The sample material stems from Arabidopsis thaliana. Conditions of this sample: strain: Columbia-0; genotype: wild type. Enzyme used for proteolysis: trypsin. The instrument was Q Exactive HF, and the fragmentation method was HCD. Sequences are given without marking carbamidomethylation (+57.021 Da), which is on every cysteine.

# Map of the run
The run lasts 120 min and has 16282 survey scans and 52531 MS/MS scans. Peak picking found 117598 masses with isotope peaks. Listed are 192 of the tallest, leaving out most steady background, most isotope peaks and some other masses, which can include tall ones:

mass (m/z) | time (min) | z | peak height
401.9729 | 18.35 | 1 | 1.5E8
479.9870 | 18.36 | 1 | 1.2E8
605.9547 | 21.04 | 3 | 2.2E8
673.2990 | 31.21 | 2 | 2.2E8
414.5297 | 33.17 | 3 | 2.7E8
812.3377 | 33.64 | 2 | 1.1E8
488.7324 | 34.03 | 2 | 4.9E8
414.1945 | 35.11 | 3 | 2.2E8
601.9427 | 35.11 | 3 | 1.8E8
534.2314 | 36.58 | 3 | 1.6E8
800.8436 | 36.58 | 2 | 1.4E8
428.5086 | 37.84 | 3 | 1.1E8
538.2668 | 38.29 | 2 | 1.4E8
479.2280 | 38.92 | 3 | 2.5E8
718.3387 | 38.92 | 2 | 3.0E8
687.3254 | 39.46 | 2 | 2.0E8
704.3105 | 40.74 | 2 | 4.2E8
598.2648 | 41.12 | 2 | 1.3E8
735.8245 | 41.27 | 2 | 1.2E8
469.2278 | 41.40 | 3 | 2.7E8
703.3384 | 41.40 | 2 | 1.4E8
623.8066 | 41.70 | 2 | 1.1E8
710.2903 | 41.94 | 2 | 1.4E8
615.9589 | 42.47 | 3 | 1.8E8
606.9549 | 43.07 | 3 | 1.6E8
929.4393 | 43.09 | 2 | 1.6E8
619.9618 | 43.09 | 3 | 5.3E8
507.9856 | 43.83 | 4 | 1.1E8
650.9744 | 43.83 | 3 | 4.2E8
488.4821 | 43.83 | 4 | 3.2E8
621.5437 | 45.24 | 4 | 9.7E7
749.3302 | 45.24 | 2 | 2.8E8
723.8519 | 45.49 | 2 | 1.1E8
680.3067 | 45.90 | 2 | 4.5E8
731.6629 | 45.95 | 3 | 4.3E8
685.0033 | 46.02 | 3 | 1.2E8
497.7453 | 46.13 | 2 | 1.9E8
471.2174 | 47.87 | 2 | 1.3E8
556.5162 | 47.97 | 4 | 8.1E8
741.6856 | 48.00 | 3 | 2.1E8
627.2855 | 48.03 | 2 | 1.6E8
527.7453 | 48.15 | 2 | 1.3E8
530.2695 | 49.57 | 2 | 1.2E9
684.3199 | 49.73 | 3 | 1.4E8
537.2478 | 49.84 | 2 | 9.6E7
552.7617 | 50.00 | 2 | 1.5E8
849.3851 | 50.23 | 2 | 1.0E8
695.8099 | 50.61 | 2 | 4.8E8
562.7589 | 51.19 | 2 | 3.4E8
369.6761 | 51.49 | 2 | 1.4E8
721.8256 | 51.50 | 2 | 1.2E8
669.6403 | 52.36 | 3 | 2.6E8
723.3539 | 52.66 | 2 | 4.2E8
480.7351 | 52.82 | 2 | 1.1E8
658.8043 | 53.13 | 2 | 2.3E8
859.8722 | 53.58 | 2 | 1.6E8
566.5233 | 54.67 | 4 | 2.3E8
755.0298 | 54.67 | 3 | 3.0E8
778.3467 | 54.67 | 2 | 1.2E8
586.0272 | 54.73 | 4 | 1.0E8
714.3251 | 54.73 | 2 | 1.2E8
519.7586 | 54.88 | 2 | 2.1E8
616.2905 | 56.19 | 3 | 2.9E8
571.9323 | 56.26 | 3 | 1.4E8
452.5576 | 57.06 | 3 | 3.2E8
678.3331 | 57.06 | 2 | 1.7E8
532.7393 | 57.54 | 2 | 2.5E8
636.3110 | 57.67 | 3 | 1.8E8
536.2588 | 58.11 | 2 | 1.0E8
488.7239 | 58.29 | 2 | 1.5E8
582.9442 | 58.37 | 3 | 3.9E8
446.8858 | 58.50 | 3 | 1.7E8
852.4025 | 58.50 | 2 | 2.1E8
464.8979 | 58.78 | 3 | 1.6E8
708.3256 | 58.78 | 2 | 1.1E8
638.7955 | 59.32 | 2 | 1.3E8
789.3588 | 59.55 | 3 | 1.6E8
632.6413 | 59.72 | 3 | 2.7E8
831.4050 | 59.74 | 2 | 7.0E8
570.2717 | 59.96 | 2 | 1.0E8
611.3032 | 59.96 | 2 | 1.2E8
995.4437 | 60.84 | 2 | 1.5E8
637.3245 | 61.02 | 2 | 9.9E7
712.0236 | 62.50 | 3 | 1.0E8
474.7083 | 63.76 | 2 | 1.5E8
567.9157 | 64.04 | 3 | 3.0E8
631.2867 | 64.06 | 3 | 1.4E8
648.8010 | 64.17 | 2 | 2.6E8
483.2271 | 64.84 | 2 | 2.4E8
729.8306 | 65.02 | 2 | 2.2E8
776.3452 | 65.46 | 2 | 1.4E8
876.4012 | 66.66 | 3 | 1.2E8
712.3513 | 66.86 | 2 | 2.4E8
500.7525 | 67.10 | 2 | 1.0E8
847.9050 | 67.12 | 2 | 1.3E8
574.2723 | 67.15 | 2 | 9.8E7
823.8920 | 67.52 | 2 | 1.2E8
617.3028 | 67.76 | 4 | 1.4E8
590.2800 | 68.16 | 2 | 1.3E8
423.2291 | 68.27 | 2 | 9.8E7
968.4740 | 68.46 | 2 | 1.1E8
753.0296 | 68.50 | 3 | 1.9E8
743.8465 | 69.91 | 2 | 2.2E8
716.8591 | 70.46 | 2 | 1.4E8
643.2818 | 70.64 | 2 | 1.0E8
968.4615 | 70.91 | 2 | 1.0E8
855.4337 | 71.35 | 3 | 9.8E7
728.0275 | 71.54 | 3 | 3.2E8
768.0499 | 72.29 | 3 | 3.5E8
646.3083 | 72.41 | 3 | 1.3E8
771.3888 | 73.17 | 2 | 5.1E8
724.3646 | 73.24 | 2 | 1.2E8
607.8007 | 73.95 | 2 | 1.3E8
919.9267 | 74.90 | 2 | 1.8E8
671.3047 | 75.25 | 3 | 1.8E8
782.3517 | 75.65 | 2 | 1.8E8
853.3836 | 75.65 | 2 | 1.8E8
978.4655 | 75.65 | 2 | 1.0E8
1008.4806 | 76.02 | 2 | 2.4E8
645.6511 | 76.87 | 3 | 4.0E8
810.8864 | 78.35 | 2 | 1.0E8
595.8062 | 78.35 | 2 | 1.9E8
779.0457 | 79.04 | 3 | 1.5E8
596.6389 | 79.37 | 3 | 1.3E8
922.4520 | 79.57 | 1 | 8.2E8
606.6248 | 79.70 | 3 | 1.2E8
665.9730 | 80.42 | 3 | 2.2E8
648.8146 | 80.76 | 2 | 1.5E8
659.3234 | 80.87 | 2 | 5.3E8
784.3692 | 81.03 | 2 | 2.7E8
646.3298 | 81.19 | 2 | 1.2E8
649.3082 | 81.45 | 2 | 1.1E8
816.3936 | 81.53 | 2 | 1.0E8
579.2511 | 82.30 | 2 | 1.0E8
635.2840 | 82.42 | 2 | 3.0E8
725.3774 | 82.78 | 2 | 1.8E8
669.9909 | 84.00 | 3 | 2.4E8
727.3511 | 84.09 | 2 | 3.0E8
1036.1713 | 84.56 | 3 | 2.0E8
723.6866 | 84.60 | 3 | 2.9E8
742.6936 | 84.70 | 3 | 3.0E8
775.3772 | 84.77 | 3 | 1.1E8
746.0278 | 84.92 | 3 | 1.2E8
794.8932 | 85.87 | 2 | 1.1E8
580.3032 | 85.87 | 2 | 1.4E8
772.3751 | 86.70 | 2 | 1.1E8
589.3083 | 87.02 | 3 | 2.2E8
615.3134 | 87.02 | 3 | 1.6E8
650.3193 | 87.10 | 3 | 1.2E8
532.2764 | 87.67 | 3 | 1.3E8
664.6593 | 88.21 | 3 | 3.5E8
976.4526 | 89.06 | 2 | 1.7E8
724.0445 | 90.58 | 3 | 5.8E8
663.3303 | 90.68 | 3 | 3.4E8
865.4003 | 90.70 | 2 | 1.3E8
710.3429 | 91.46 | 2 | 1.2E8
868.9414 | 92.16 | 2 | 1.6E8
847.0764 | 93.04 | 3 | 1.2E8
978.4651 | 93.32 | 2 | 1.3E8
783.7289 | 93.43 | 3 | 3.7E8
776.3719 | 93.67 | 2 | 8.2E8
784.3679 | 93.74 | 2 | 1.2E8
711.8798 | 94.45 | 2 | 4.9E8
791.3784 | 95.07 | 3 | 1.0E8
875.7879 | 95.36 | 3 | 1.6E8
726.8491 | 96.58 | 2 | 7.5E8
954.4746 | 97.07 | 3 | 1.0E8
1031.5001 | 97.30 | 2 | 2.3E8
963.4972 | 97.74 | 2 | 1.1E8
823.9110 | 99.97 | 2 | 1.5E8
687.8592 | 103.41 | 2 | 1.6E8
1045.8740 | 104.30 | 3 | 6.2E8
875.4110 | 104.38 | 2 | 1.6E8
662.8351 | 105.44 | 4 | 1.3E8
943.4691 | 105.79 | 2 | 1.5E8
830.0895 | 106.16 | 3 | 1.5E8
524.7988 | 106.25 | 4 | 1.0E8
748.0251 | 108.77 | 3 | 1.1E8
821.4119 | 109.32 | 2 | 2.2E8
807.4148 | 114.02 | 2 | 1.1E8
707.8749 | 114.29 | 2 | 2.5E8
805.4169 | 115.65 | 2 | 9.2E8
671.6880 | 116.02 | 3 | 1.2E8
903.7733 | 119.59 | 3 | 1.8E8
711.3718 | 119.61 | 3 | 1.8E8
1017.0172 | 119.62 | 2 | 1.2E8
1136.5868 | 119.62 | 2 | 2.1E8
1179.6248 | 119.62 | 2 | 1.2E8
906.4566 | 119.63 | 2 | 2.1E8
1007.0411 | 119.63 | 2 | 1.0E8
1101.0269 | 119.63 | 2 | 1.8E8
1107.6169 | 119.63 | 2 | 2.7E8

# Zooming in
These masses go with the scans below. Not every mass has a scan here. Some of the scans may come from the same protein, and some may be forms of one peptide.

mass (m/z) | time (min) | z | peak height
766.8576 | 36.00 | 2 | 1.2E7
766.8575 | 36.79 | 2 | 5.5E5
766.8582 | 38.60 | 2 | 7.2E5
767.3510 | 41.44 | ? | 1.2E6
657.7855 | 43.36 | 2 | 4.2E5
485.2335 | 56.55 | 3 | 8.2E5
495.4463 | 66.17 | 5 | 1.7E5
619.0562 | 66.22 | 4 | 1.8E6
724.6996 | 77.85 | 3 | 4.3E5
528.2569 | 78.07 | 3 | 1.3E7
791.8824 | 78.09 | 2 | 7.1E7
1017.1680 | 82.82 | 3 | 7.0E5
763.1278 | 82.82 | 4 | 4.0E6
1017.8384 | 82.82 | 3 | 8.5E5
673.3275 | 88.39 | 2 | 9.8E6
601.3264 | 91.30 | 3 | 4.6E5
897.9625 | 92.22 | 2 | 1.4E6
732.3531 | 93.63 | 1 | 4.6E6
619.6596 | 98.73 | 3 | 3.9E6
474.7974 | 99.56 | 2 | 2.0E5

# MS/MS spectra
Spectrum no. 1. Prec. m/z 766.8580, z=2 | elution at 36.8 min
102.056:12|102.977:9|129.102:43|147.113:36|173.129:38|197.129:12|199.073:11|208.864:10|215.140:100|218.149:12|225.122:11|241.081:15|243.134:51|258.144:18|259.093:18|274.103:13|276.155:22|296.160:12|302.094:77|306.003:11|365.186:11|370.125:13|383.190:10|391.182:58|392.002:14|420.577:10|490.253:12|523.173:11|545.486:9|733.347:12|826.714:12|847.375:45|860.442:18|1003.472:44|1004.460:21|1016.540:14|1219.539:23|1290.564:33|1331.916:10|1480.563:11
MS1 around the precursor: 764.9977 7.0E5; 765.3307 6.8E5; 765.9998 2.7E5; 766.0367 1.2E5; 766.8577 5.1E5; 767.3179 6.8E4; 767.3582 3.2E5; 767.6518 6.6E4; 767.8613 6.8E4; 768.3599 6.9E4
Top candidate: EIASEGVNDQVN[Deamidated]EK
Confidence in the match: very high, 99%
From: At5g12410 (At5g12410, Q94CK1)
Peak assignments:
102.056 a1
129.102 y1-H2O
147.113 y1
215.140 a2
225.122 b2-H2O
243.134 b2
258.144 y2-H2O
274.103 int(SEG)
276.155 y2
296.160 b3-H2O
383.190 b4-H2O
391.182 y3
490.253 y4
733.347 y6
847.375 y7
1003.472 y9
1219.539 y11
1290.564 y12

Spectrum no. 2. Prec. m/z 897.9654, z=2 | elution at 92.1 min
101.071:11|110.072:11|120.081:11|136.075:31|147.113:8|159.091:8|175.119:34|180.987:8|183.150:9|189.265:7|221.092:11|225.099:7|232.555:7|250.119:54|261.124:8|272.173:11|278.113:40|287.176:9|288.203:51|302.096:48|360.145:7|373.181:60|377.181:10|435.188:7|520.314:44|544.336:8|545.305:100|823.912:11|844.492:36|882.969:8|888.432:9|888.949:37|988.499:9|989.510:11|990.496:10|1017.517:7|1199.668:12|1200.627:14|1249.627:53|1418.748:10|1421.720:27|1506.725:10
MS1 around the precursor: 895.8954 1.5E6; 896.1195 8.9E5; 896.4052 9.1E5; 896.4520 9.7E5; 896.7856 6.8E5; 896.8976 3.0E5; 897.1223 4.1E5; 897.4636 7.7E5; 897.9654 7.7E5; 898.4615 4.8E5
Top candidate: RTDLWSVYLDQEIR selected as M+1
Confidence in the match: low, 50%
Competing matches: something unlisted (low, 50%)
From: rRNA biogenesis protein RRP5 (RRP5, F4J8K6), if the peptide is right
Peak assignments:
101.071 immonium Q
136.075 immonium Y
159.091 immonium W
175.119 y1
288.203 y2
373.181 b3
545.305 y4
888.949 prec-NH3^2+
1249.627 b10
1421.720 y11
1506.725 b12

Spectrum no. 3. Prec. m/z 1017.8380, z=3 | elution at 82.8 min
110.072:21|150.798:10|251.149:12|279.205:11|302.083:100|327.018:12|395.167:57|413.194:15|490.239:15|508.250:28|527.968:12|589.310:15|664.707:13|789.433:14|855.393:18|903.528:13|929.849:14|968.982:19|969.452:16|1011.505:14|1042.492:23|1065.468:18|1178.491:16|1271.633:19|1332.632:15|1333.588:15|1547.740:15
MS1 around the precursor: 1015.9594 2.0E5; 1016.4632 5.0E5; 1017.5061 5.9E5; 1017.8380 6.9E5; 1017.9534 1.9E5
Top candidate: EQHLVLSIPEHGYTIGYASVSDYNTQK selected as M+2
Confidence in the match: low, 60%
Competing matches: something unlisted (low, 40%)
From: rRNA biogenesis protein RRP5 (RRP5, F4J8K6), if the peptide is right
Peak assignments:
110.072 immonium H
395.167 b3
490.239 b4-H2O
508.250 b4
589.310 b5-H2O
789.433 b7-H2O
855.393 y7
1011.505 prec-NH3^3+
1271.633 y23^2+
1332.632 y12

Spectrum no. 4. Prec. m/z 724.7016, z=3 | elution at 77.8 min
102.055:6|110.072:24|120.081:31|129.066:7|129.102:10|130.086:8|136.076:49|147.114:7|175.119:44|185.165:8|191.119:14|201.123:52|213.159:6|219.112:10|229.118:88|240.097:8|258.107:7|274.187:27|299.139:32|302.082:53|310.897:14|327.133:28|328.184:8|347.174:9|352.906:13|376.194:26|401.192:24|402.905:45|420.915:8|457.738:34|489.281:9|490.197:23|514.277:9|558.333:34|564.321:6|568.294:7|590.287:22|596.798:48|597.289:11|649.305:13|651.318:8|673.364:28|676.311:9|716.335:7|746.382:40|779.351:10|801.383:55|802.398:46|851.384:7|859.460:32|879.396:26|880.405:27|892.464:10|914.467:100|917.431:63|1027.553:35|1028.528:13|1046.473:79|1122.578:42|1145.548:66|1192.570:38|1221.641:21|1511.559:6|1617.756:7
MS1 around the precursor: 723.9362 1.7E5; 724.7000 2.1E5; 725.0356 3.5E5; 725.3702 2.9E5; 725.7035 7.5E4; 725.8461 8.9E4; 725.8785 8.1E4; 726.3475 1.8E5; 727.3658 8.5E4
Top candidate: M[Oxidation]AKPEEVLIVEDEN[Deamidated]GNIVR
Confidence in the match: very high, 98%
From: Protein EXPORTIN 1A (XPO1, Q9SMV6)
Peak assignments:
102.055 immonium E
175.119 y1
274.187 y2
347.174 b3
401.192 b7^2+
457.738 b8^2+
514.277 b9^2+
558.333 y5
568.294 int(PEEVL)
673.364 y6
801.383 b7
802.398 y7
914.467 b8
917.431 y8
1027.553 b9
1046.473 y9
1145.548 y10

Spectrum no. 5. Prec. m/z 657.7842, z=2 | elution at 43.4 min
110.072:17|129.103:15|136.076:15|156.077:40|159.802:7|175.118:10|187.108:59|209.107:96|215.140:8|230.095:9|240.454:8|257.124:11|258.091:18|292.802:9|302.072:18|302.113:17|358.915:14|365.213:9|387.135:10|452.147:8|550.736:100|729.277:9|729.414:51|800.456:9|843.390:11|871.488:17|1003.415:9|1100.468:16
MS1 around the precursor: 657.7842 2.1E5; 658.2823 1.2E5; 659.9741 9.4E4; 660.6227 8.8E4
Top candidate: no peptide assigned

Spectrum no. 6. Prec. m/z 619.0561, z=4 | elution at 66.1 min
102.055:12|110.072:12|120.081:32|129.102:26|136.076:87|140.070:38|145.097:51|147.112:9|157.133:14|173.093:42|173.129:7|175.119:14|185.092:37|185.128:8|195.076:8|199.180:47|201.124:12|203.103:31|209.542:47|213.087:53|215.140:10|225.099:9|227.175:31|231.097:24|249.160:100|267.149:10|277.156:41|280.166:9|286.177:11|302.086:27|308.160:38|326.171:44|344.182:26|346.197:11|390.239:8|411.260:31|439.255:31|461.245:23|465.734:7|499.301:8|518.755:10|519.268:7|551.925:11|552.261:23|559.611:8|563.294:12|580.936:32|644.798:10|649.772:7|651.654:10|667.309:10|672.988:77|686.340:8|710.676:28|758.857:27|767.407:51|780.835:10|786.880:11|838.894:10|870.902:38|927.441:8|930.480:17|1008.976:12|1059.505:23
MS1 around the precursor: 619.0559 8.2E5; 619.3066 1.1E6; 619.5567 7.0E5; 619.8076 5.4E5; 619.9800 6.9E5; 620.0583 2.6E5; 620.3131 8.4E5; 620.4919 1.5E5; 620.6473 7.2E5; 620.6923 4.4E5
Top candidate: ETLIYLSHLDHDDTEKQM[Oxidation]LR
Confidence in the match: very high, 99%
From: Protein EXPORTIN 1A (XPO1, Q9SMV6)
Peak assignments:
102.055 a1
110.072 immonium H
136.076 immonium Y
173.129 int(LS-CO)
175.119 y1
199.180 int(LI-CO)
201.124 int(LS)
203.103 a2
213.087 b2-H2O
215.140 int(TL)
225.099 int(SH)
227.175 int(LI)
231.097 b2
249.160 int(IY-CO)
277.156 int(IY)
326.171 b3-H2O
344.182 b3
346.197 y5^2+
390.239 int(LIY)
439.255 b4-H2O
461.245 y7^2+
499.301 y4-CH4SO
518.755 y8^2+
551.925 b14^3+
563.294 y4
580.936 y14^3+
644.798 y10^2+
672.988 y16^3+
710.676 y17^3+
758.857 y12^2+
870.902 y14^2+
927.441 y15^2+
1008.976 y16^2+

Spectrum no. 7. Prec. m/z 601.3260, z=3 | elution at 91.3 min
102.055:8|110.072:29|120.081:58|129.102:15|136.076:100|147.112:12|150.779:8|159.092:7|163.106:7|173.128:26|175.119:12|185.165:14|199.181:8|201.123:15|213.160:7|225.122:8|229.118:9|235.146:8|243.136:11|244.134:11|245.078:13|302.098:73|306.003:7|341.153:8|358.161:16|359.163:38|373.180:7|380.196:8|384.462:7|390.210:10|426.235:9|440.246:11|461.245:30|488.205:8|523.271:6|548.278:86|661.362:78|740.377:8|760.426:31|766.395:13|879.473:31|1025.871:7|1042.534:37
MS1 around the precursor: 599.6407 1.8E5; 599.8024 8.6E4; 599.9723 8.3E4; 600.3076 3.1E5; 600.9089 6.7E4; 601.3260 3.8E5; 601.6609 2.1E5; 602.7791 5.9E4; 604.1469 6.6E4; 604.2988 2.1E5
Top candidate: LIHELCLYVLSASQR
Confidence in the match: very high, 99%
From: Protein EXPORTIN 1A (XPO1, Q9SMV6) (or a close relative)
Peak assignments:
102.055 immonium E
110.072 immonium H
136.076 immonium Y
173.128 int(LS-CO)
175.119 y1
185.165 int(VL-CO)
199.181 a2
201.123 int(LS)
213.160 int(VL)
225.122 int(EL-H2O)
243.136 int(EL)
373.180 y3-NH3
390.210 y3
440.246 b7^2+
461.245 y4
548.278 y5
661.362 y6
760.426 y7
766.395 b6
879.473 b7
1042.534 b8

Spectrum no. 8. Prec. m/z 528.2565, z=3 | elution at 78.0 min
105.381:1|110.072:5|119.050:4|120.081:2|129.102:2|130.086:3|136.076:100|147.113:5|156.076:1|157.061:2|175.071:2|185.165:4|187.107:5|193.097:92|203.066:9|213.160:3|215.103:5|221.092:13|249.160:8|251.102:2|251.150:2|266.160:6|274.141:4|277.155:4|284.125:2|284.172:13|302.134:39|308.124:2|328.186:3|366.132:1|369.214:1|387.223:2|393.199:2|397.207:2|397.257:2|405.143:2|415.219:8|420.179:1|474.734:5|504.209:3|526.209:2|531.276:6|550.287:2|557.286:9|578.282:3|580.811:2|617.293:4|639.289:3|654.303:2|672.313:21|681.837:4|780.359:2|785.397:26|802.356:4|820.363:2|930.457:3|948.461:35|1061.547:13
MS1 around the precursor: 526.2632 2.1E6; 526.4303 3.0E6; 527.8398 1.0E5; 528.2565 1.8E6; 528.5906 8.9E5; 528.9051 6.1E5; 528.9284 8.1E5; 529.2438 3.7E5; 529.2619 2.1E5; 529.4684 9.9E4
Top candidate: GYSDVLYLDCLHK
Confidence in the match: very high, 99%
From: Branched-chain-amino-acid aminotransferase 5, chloroplastic (BCAT5, Q9FYA6)
Peak assignments:
110.072 immonium H
129.102 y1-H2O
130.086 y1-NH3
136.076 immonium Y
147.113 y1
175.071 int(SD-CO)
185.165 int(VL-CO)
187.107 int(DV-CO)
193.097 a2
203.066 int(SD)
213.160 int(VL)
215.103 int(DV)
221.092 b2
249.160 int(LY-CO)
251.102 int(YS)
251.150 int(LH)
266.160 y2-H2O
277.155 int(LY)
284.125 int(SDV-H2O)
284.172 y2
302.134 int(SDV)
308.124 b3
328.186 int(DVL)
366.132 int(YSD)
393.199 y6^2+
397.257 y3
405.143 b4-H2O
415.219 int(SDVL)
474.734 y7^2+
504.209 b5-H2O
526.209 int(DCLH)
531.276 y8^2+
557.286 y4
580.811 y9^2+
617.293 b6-H2O
654.303 y5-H2O
672.313 y5
681.837 y11^2+
780.359 b7-H2O
785.397 y6
930.457 y7-H2O
948.461 y7
1061.547 y8

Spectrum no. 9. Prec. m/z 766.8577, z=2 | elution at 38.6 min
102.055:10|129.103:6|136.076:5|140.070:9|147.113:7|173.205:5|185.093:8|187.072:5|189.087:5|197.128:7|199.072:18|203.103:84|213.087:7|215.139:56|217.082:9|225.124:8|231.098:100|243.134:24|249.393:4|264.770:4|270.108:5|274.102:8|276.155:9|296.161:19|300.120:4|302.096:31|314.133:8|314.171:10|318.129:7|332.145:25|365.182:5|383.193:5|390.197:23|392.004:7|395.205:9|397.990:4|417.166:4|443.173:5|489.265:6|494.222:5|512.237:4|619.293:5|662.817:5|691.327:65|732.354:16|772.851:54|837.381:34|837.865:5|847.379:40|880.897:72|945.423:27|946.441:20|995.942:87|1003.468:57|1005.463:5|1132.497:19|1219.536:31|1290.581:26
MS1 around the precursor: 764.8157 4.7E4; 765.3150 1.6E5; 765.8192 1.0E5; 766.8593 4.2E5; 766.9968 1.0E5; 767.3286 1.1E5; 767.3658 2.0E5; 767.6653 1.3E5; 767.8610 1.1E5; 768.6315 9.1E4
The same precursor as scan 1, but 2 min later. A modification may sit on another residue here, which would move the fragments between the two sites. Shared peaks include scan 1's b2, y1, y2, y7, y9, y11 and y12.
Top candidate: EIASEGVN[Deamidated]DQVNEK
Confidence in the match: very high, 98%
From: At5g12410 (At5g12410, Q94CK1)
Peak assignments:
102.055 a1
129.103 y1-H2O
147.113 y1
215.139 a2
225.124 b2-H2O
243.134 b2
274.102 int(SEG)
276.155 y2
296.161 b3-H2O
314.171 b3
383.193 b4-H2O
390.197 y3
489.265 y4
512.237 b5-H2O
732.354 y6
847.379 y7
946.441 y8
1003.468 y9
1132.497 y10
1219.536 y11
1290.581 y12

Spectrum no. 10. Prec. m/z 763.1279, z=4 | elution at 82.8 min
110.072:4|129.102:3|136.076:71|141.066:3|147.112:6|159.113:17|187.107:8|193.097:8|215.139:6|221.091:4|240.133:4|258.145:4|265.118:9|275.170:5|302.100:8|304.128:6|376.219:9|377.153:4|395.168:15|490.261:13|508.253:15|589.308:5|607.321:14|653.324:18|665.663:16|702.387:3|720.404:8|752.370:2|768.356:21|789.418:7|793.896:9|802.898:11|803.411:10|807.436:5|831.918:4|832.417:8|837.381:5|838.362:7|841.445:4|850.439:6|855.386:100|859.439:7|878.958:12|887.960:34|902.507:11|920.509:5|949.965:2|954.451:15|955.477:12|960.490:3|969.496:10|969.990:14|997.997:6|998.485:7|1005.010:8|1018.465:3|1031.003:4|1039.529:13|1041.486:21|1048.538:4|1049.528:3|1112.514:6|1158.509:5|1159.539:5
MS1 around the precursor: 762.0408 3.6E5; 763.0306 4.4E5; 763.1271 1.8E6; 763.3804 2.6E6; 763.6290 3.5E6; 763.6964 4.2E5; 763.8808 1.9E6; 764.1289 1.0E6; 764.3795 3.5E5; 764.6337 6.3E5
Top candidate: EQHLVLSIPEHGYTIGYASVSDYNTQK
Confidence in the match: very high, 99%
From: rRNA biogenesis protein RRP5 (RRP5, F4J8K6)
Peak assignments:
110.072 immonium H
129.102 y1-H2O
136.076 immonium Y
147.112 y1
159.113 int(SV-CO)
187.107 int(SV)
193.097 int(GY-CO)
215.139 int(TI)
221.091 int(GY)
258.145 y2-NH3
265.118 int(YT)
275.170 y2
376.219 y3
377.153 b3-H2O
395.168 b3
490.261 y4
508.253 b4
589.308 b5-H2O
607.321 b5
653.324 y5
702.387 b6-H2O
720.404 b6
768.356 y6
789.418 b7-H2O
793.896 b14-H2O^2+
802.898 b14^2+
807.436 b7
837.381 y7-H2O
838.362 y7-NH3
850.439 b15-H2O^2+
855.386 y7
859.439 b15^2+
878.958 b16-H2O^2+
887.960 b16^2+
902.507 b8-H2O
920.509 b8
954.451 y8
960.490 b17-H2O^2+
969.496 b17^2+
969.990 b17^2+ isotope
1005.010 b18^2+
1039.529 b19-H2O^2+
1041.486 y9
1048.538 b19^2+
1112.514 y10

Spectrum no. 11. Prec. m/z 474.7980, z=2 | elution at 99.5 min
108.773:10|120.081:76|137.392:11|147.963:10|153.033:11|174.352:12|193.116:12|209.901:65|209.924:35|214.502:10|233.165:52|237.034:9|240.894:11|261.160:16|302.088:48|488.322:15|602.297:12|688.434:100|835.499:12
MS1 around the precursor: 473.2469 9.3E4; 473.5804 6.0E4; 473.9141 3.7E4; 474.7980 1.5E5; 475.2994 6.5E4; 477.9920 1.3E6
Top candidate: LFSLSLLR
Confidence in the match: low, 50%
Competing matches: something unlisted (low, 50%)
Peak assignments:
120.081 immonium F
233.165 a2
261.160 b2
488.322 y4
688.434 y6
835.499 y7

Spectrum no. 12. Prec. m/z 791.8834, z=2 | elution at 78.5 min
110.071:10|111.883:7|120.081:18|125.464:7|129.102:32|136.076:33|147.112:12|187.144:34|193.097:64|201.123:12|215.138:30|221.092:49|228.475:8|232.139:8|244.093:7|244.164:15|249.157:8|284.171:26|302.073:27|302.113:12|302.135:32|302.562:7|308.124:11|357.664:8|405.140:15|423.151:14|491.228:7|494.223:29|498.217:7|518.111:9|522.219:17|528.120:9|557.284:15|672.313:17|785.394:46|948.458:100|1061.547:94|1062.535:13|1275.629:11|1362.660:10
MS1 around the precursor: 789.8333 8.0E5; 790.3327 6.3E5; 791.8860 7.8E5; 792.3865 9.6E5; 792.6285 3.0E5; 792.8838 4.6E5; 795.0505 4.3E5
Same neutral mass as scan 8, in a different charge state and at about the same time. Shared peaks include that scan's b3, y1, y2, y4, y5, y6, y7 and y8.
Top candidate: GYSDVLYLDCLHK
Confidence in the match: very high, 99%
From: Branched-chain-amino-acid aminotransferase 5, chloroplastic (BCAT5, Q9FYA6)
Peak assignments:
110.071 immonium H
129.102 y1-H2O
136.076 immonium Y
147.112 y1
193.097 a2
221.092 b2
284.171 y2
302.135 int(SDV)
308.124 b3
405.140 b4-H2O
423.151 b4
494.223 a5
522.219 b5
557.284 y4
672.313 y5
785.394 y6
948.458 y7
1061.547 y8
1275.629 y10
1362.660 y11

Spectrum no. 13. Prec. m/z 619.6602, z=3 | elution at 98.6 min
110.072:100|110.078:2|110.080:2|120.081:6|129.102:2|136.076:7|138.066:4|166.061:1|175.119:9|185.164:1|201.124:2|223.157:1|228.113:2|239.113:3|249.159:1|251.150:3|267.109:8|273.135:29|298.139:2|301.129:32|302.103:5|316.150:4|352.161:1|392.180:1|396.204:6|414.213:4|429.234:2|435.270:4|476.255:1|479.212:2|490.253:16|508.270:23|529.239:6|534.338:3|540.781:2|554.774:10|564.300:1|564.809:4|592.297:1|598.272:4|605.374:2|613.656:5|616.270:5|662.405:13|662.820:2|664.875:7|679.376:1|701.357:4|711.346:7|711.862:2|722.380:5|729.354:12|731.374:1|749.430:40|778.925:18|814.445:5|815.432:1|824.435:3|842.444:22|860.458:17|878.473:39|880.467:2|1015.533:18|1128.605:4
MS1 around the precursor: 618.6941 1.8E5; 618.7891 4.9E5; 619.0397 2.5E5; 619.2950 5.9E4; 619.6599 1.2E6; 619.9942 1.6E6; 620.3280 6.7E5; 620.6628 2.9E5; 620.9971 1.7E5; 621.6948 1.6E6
Top candidate: HYLDSLLHESGAVLFR
Confidence in the match: very high, 99%
From: Clavaminate synthase-like protein At3g21360 (At3g21360, Q9LIG0)
Peak assignments:
110.072 immonium H
120.081 immonium F
136.076 immonium Y
175.119 y1
201.124 int(SL)
223.157 int(LH-CO)
239.113 int(HE-CO)
251.150 int(LH)
267.109 int(HE)
273.135 a2
298.139 int(LDS-H2O)
301.129 b2
316.150 int(LDS)
392.180 int(YLD)
396.204 b3-H2O
414.213 b3
429.234 int(LDSL)
435.270 y3
479.212 int(YLDS)
490.253 b8^2+
508.270 y9^2+
529.239 b4
534.338 y4
554.774 b9^2+
564.809 y10^2+
605.374 y5
613.656 prec-H2O^3+
616.270 b5
662.405 y6
664.875 y12^2+
701.357 a6
711.346 b6-H2O
711.862 b13^2+
722.380 y13^2+
729.354 b6
749.430 y7
778.925 y14^2+
814.445 a7
824.435 b7-H2O
842.444 b7
860.458 y15^2+
878.473 y8
1015.533 y9
1128.605 y10

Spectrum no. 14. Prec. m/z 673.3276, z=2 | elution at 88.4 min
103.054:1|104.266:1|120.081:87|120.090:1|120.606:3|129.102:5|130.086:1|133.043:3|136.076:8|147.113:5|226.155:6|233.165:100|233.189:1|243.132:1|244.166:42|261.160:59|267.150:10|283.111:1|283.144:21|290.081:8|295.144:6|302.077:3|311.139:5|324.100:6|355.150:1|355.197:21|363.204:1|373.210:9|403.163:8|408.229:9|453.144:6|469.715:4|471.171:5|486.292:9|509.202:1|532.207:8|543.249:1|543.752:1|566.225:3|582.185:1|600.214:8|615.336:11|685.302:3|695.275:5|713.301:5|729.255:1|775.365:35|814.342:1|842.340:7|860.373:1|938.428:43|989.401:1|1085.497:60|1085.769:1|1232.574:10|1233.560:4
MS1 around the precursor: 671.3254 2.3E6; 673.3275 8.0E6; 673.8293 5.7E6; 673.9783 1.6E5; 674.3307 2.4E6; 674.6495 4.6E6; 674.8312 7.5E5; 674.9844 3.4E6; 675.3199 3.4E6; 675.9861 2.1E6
Top candidate: LFFYCEIEPK
Confidence in the match: very high, 99%
From: Clavaminate synthase-like protein At3g21360 (At3g21360, Q9LIG0)
Peak assignments:
120.081 immonium F
129.102 y1-H2O
130.086 y1-NH3
133.043 immonium C(cam)
136.076 immonium Y
147.113 y1
226.155 y2-H2O
233.165 a2
243.132 int(EI)
244.166 y2
261.160 b2
267.150 int(FF-CO)
283.144 int(FY-CO)
290.081 int(CE)
295.144 int(FF)
311.139 int(FY)
324.100 int(YC)
355.197 y3-H2O
373.210 y3
403.163 int(CEI)
408.229 b3
453.144 int(YCE)
469.715 y7^2+
471.171 int(FYC)
486.292 y4
532.207 int(CEIE)
543.249 y8^2+
543.752 y8^2+ isotope
566.225 int(YCEI)
600.214 int(FYCE)
615.336 y5
775.365 y6
860.373 b6
938.428 y7
1085.497 y8
1232.574 y9

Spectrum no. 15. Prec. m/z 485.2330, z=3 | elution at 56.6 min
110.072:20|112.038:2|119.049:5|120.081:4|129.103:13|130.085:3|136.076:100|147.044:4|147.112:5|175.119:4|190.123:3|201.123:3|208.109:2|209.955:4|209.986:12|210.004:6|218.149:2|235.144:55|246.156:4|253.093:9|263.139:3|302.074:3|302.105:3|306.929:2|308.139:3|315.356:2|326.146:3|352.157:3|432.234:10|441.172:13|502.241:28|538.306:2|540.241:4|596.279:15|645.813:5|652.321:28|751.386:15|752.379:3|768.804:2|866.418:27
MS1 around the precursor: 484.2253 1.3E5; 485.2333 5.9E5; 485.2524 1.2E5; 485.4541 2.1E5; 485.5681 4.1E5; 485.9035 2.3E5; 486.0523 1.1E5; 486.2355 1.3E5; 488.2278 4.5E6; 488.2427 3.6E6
Top candidate: YVSTHDVGYWAR
Confidence in the match: very high, 99%
From: Alpha,alpha-trehalose-phosphate synthase [UDP-forming] 6 (TPS6, Q94AH8)
Peak assignments:
110.072 immonium H
136.076 immonium Y
175.119 y1
208.109 y3-NH3^2+
235.144 a2
246.156 y2
253.093 int(HD)
263.139 b2
326.146 int(STH)
352.157 b6^2+
432.234 y3
441.172 int(STHD)
502.241 y8^2+
596.279 y10^2+
645.813 y11^2+
652.321 y5
751.386 y6
866.418 y7

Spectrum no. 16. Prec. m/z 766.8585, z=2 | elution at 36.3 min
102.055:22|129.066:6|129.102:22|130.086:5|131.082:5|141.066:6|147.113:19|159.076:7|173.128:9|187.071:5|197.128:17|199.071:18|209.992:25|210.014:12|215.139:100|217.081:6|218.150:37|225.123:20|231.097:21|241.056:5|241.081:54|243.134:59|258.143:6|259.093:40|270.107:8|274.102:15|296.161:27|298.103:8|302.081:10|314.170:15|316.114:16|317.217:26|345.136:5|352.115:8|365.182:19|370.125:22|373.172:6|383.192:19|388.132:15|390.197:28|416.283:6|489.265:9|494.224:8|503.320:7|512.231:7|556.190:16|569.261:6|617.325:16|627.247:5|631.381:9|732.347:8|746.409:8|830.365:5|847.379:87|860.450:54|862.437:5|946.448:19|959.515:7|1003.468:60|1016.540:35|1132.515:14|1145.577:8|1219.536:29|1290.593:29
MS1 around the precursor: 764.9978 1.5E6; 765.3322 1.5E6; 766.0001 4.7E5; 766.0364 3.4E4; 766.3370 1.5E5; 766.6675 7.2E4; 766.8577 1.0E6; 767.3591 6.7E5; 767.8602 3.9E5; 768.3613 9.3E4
The same precursor as scan 1. A modification may sit on another residue here, which would move the fragments between the two sites. Shared peaks include scan 1's b2, y1, y7, y9 and y11.
Top candidate: EIASEGVN[Deamidated]DQVNEK
Confidence in the match: very high, 98%
From: At5g12410 (At5g12410, Q94CK1)
Peak assignments:
102.055 a1
129.102 y1-H2O
130.086 y1-NH3
131.082 int(AS-CO)
141.066 int(AS-H2O)
147.113 y1
159.076 int(AS)
187.071 int(EG)
199.071 int(SE-H2O)
215.139 a2
217.081 int(SE)
225.123 b2-H2O
243.134 b2
258.143 y2-H2O
274.102 int(SEG)
296.161 b3-H2O
314.170 b3
373.172 y3-NH3
383.192 b4-H2O
390.197 y3
489.265 y4
512.231 b5-H2O
569.261 b6-H2O
617.325 y5
732.347 y6
847.379 y7
946.448 y8
1003.468 y9
1132.515 y10
1219.536 y11
1290.593 y12

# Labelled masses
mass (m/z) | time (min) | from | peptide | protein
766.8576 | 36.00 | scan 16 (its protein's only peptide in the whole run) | EIASEGVN[Deamidated]DQVNEK | At5g12410 (Q94CK1) (rests on one peptide)
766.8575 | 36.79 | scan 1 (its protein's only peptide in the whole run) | EIASEGVNDQVN[Deamidated]EK | At5g12410 (Q94CK1) (rests on one peptide)
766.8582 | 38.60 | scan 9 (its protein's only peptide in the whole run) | EIASEGVN[Deamidated]DQVNEK | At5g12410 (Q94CK1) (rests on one peptide)
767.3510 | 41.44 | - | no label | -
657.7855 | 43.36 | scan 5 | no label | -
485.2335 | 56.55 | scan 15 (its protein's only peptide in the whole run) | YVSTHDVGYWAR | TPS6 (rests on one peptide)
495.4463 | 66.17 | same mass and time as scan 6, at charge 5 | ETLIYLSHLDHDDTEKQM[Oxidation]LR | XPO1
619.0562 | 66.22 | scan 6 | ETLIYLSHLDHDDTEKQM[Oxidation]LR | XPO1
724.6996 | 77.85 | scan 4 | M[Oxidation]AKPEEVLIVEDEN[Deamidated]GNIVR | XPO1
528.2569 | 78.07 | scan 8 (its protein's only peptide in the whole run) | GYSDVLYLDCLHK | BCAT5 (rests on one peptide)
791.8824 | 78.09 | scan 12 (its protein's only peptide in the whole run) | GYSDVLYLDCLHK | BCAT5 (rests on one peptide)
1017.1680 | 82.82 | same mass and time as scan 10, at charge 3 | EQHLVLSIPEHGYTIGYASVSDYNTQK | RRP5
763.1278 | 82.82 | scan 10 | EQHLVLSIPEHGYTIGYASVSDYNTQK | RRP5
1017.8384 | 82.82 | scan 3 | EQHLVLSIPEHGYTIGYASVSDYNTQK selected as M+2 (uncertain) | RRP5, if the peptide is right
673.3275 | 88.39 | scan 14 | LFFYCEIEPK | At3g21360
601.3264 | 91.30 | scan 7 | LIHELCLYVLSASQR | XPO1 (or a close relative)
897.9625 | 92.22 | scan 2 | RTDLWSVYLDQEIR selected as M+1 (uncertain) | RRP5, if the peptide is right
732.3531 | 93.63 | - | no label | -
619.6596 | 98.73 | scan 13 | HYLDSLLHESGAVLFR | At3g21360
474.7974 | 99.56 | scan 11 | LFSLSLLR (uncertain) | -

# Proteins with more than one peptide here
- Scans 4, 6 and 7: 3 peptides of Protein EXPORTIN 1A (XPO1, Q9SMV6). These scans cover residues 195-209, 427-445 and 462-481 of its 1075 residues. 1 of the peptides could also come from a close relative.
- Scans 13 and 14: 2 peptides of Clavaminate synthase-like protein At3g21360 (At3g21360, Q9LIG0). These scans cover residues 52-67 and 133-142 of its 330 residues.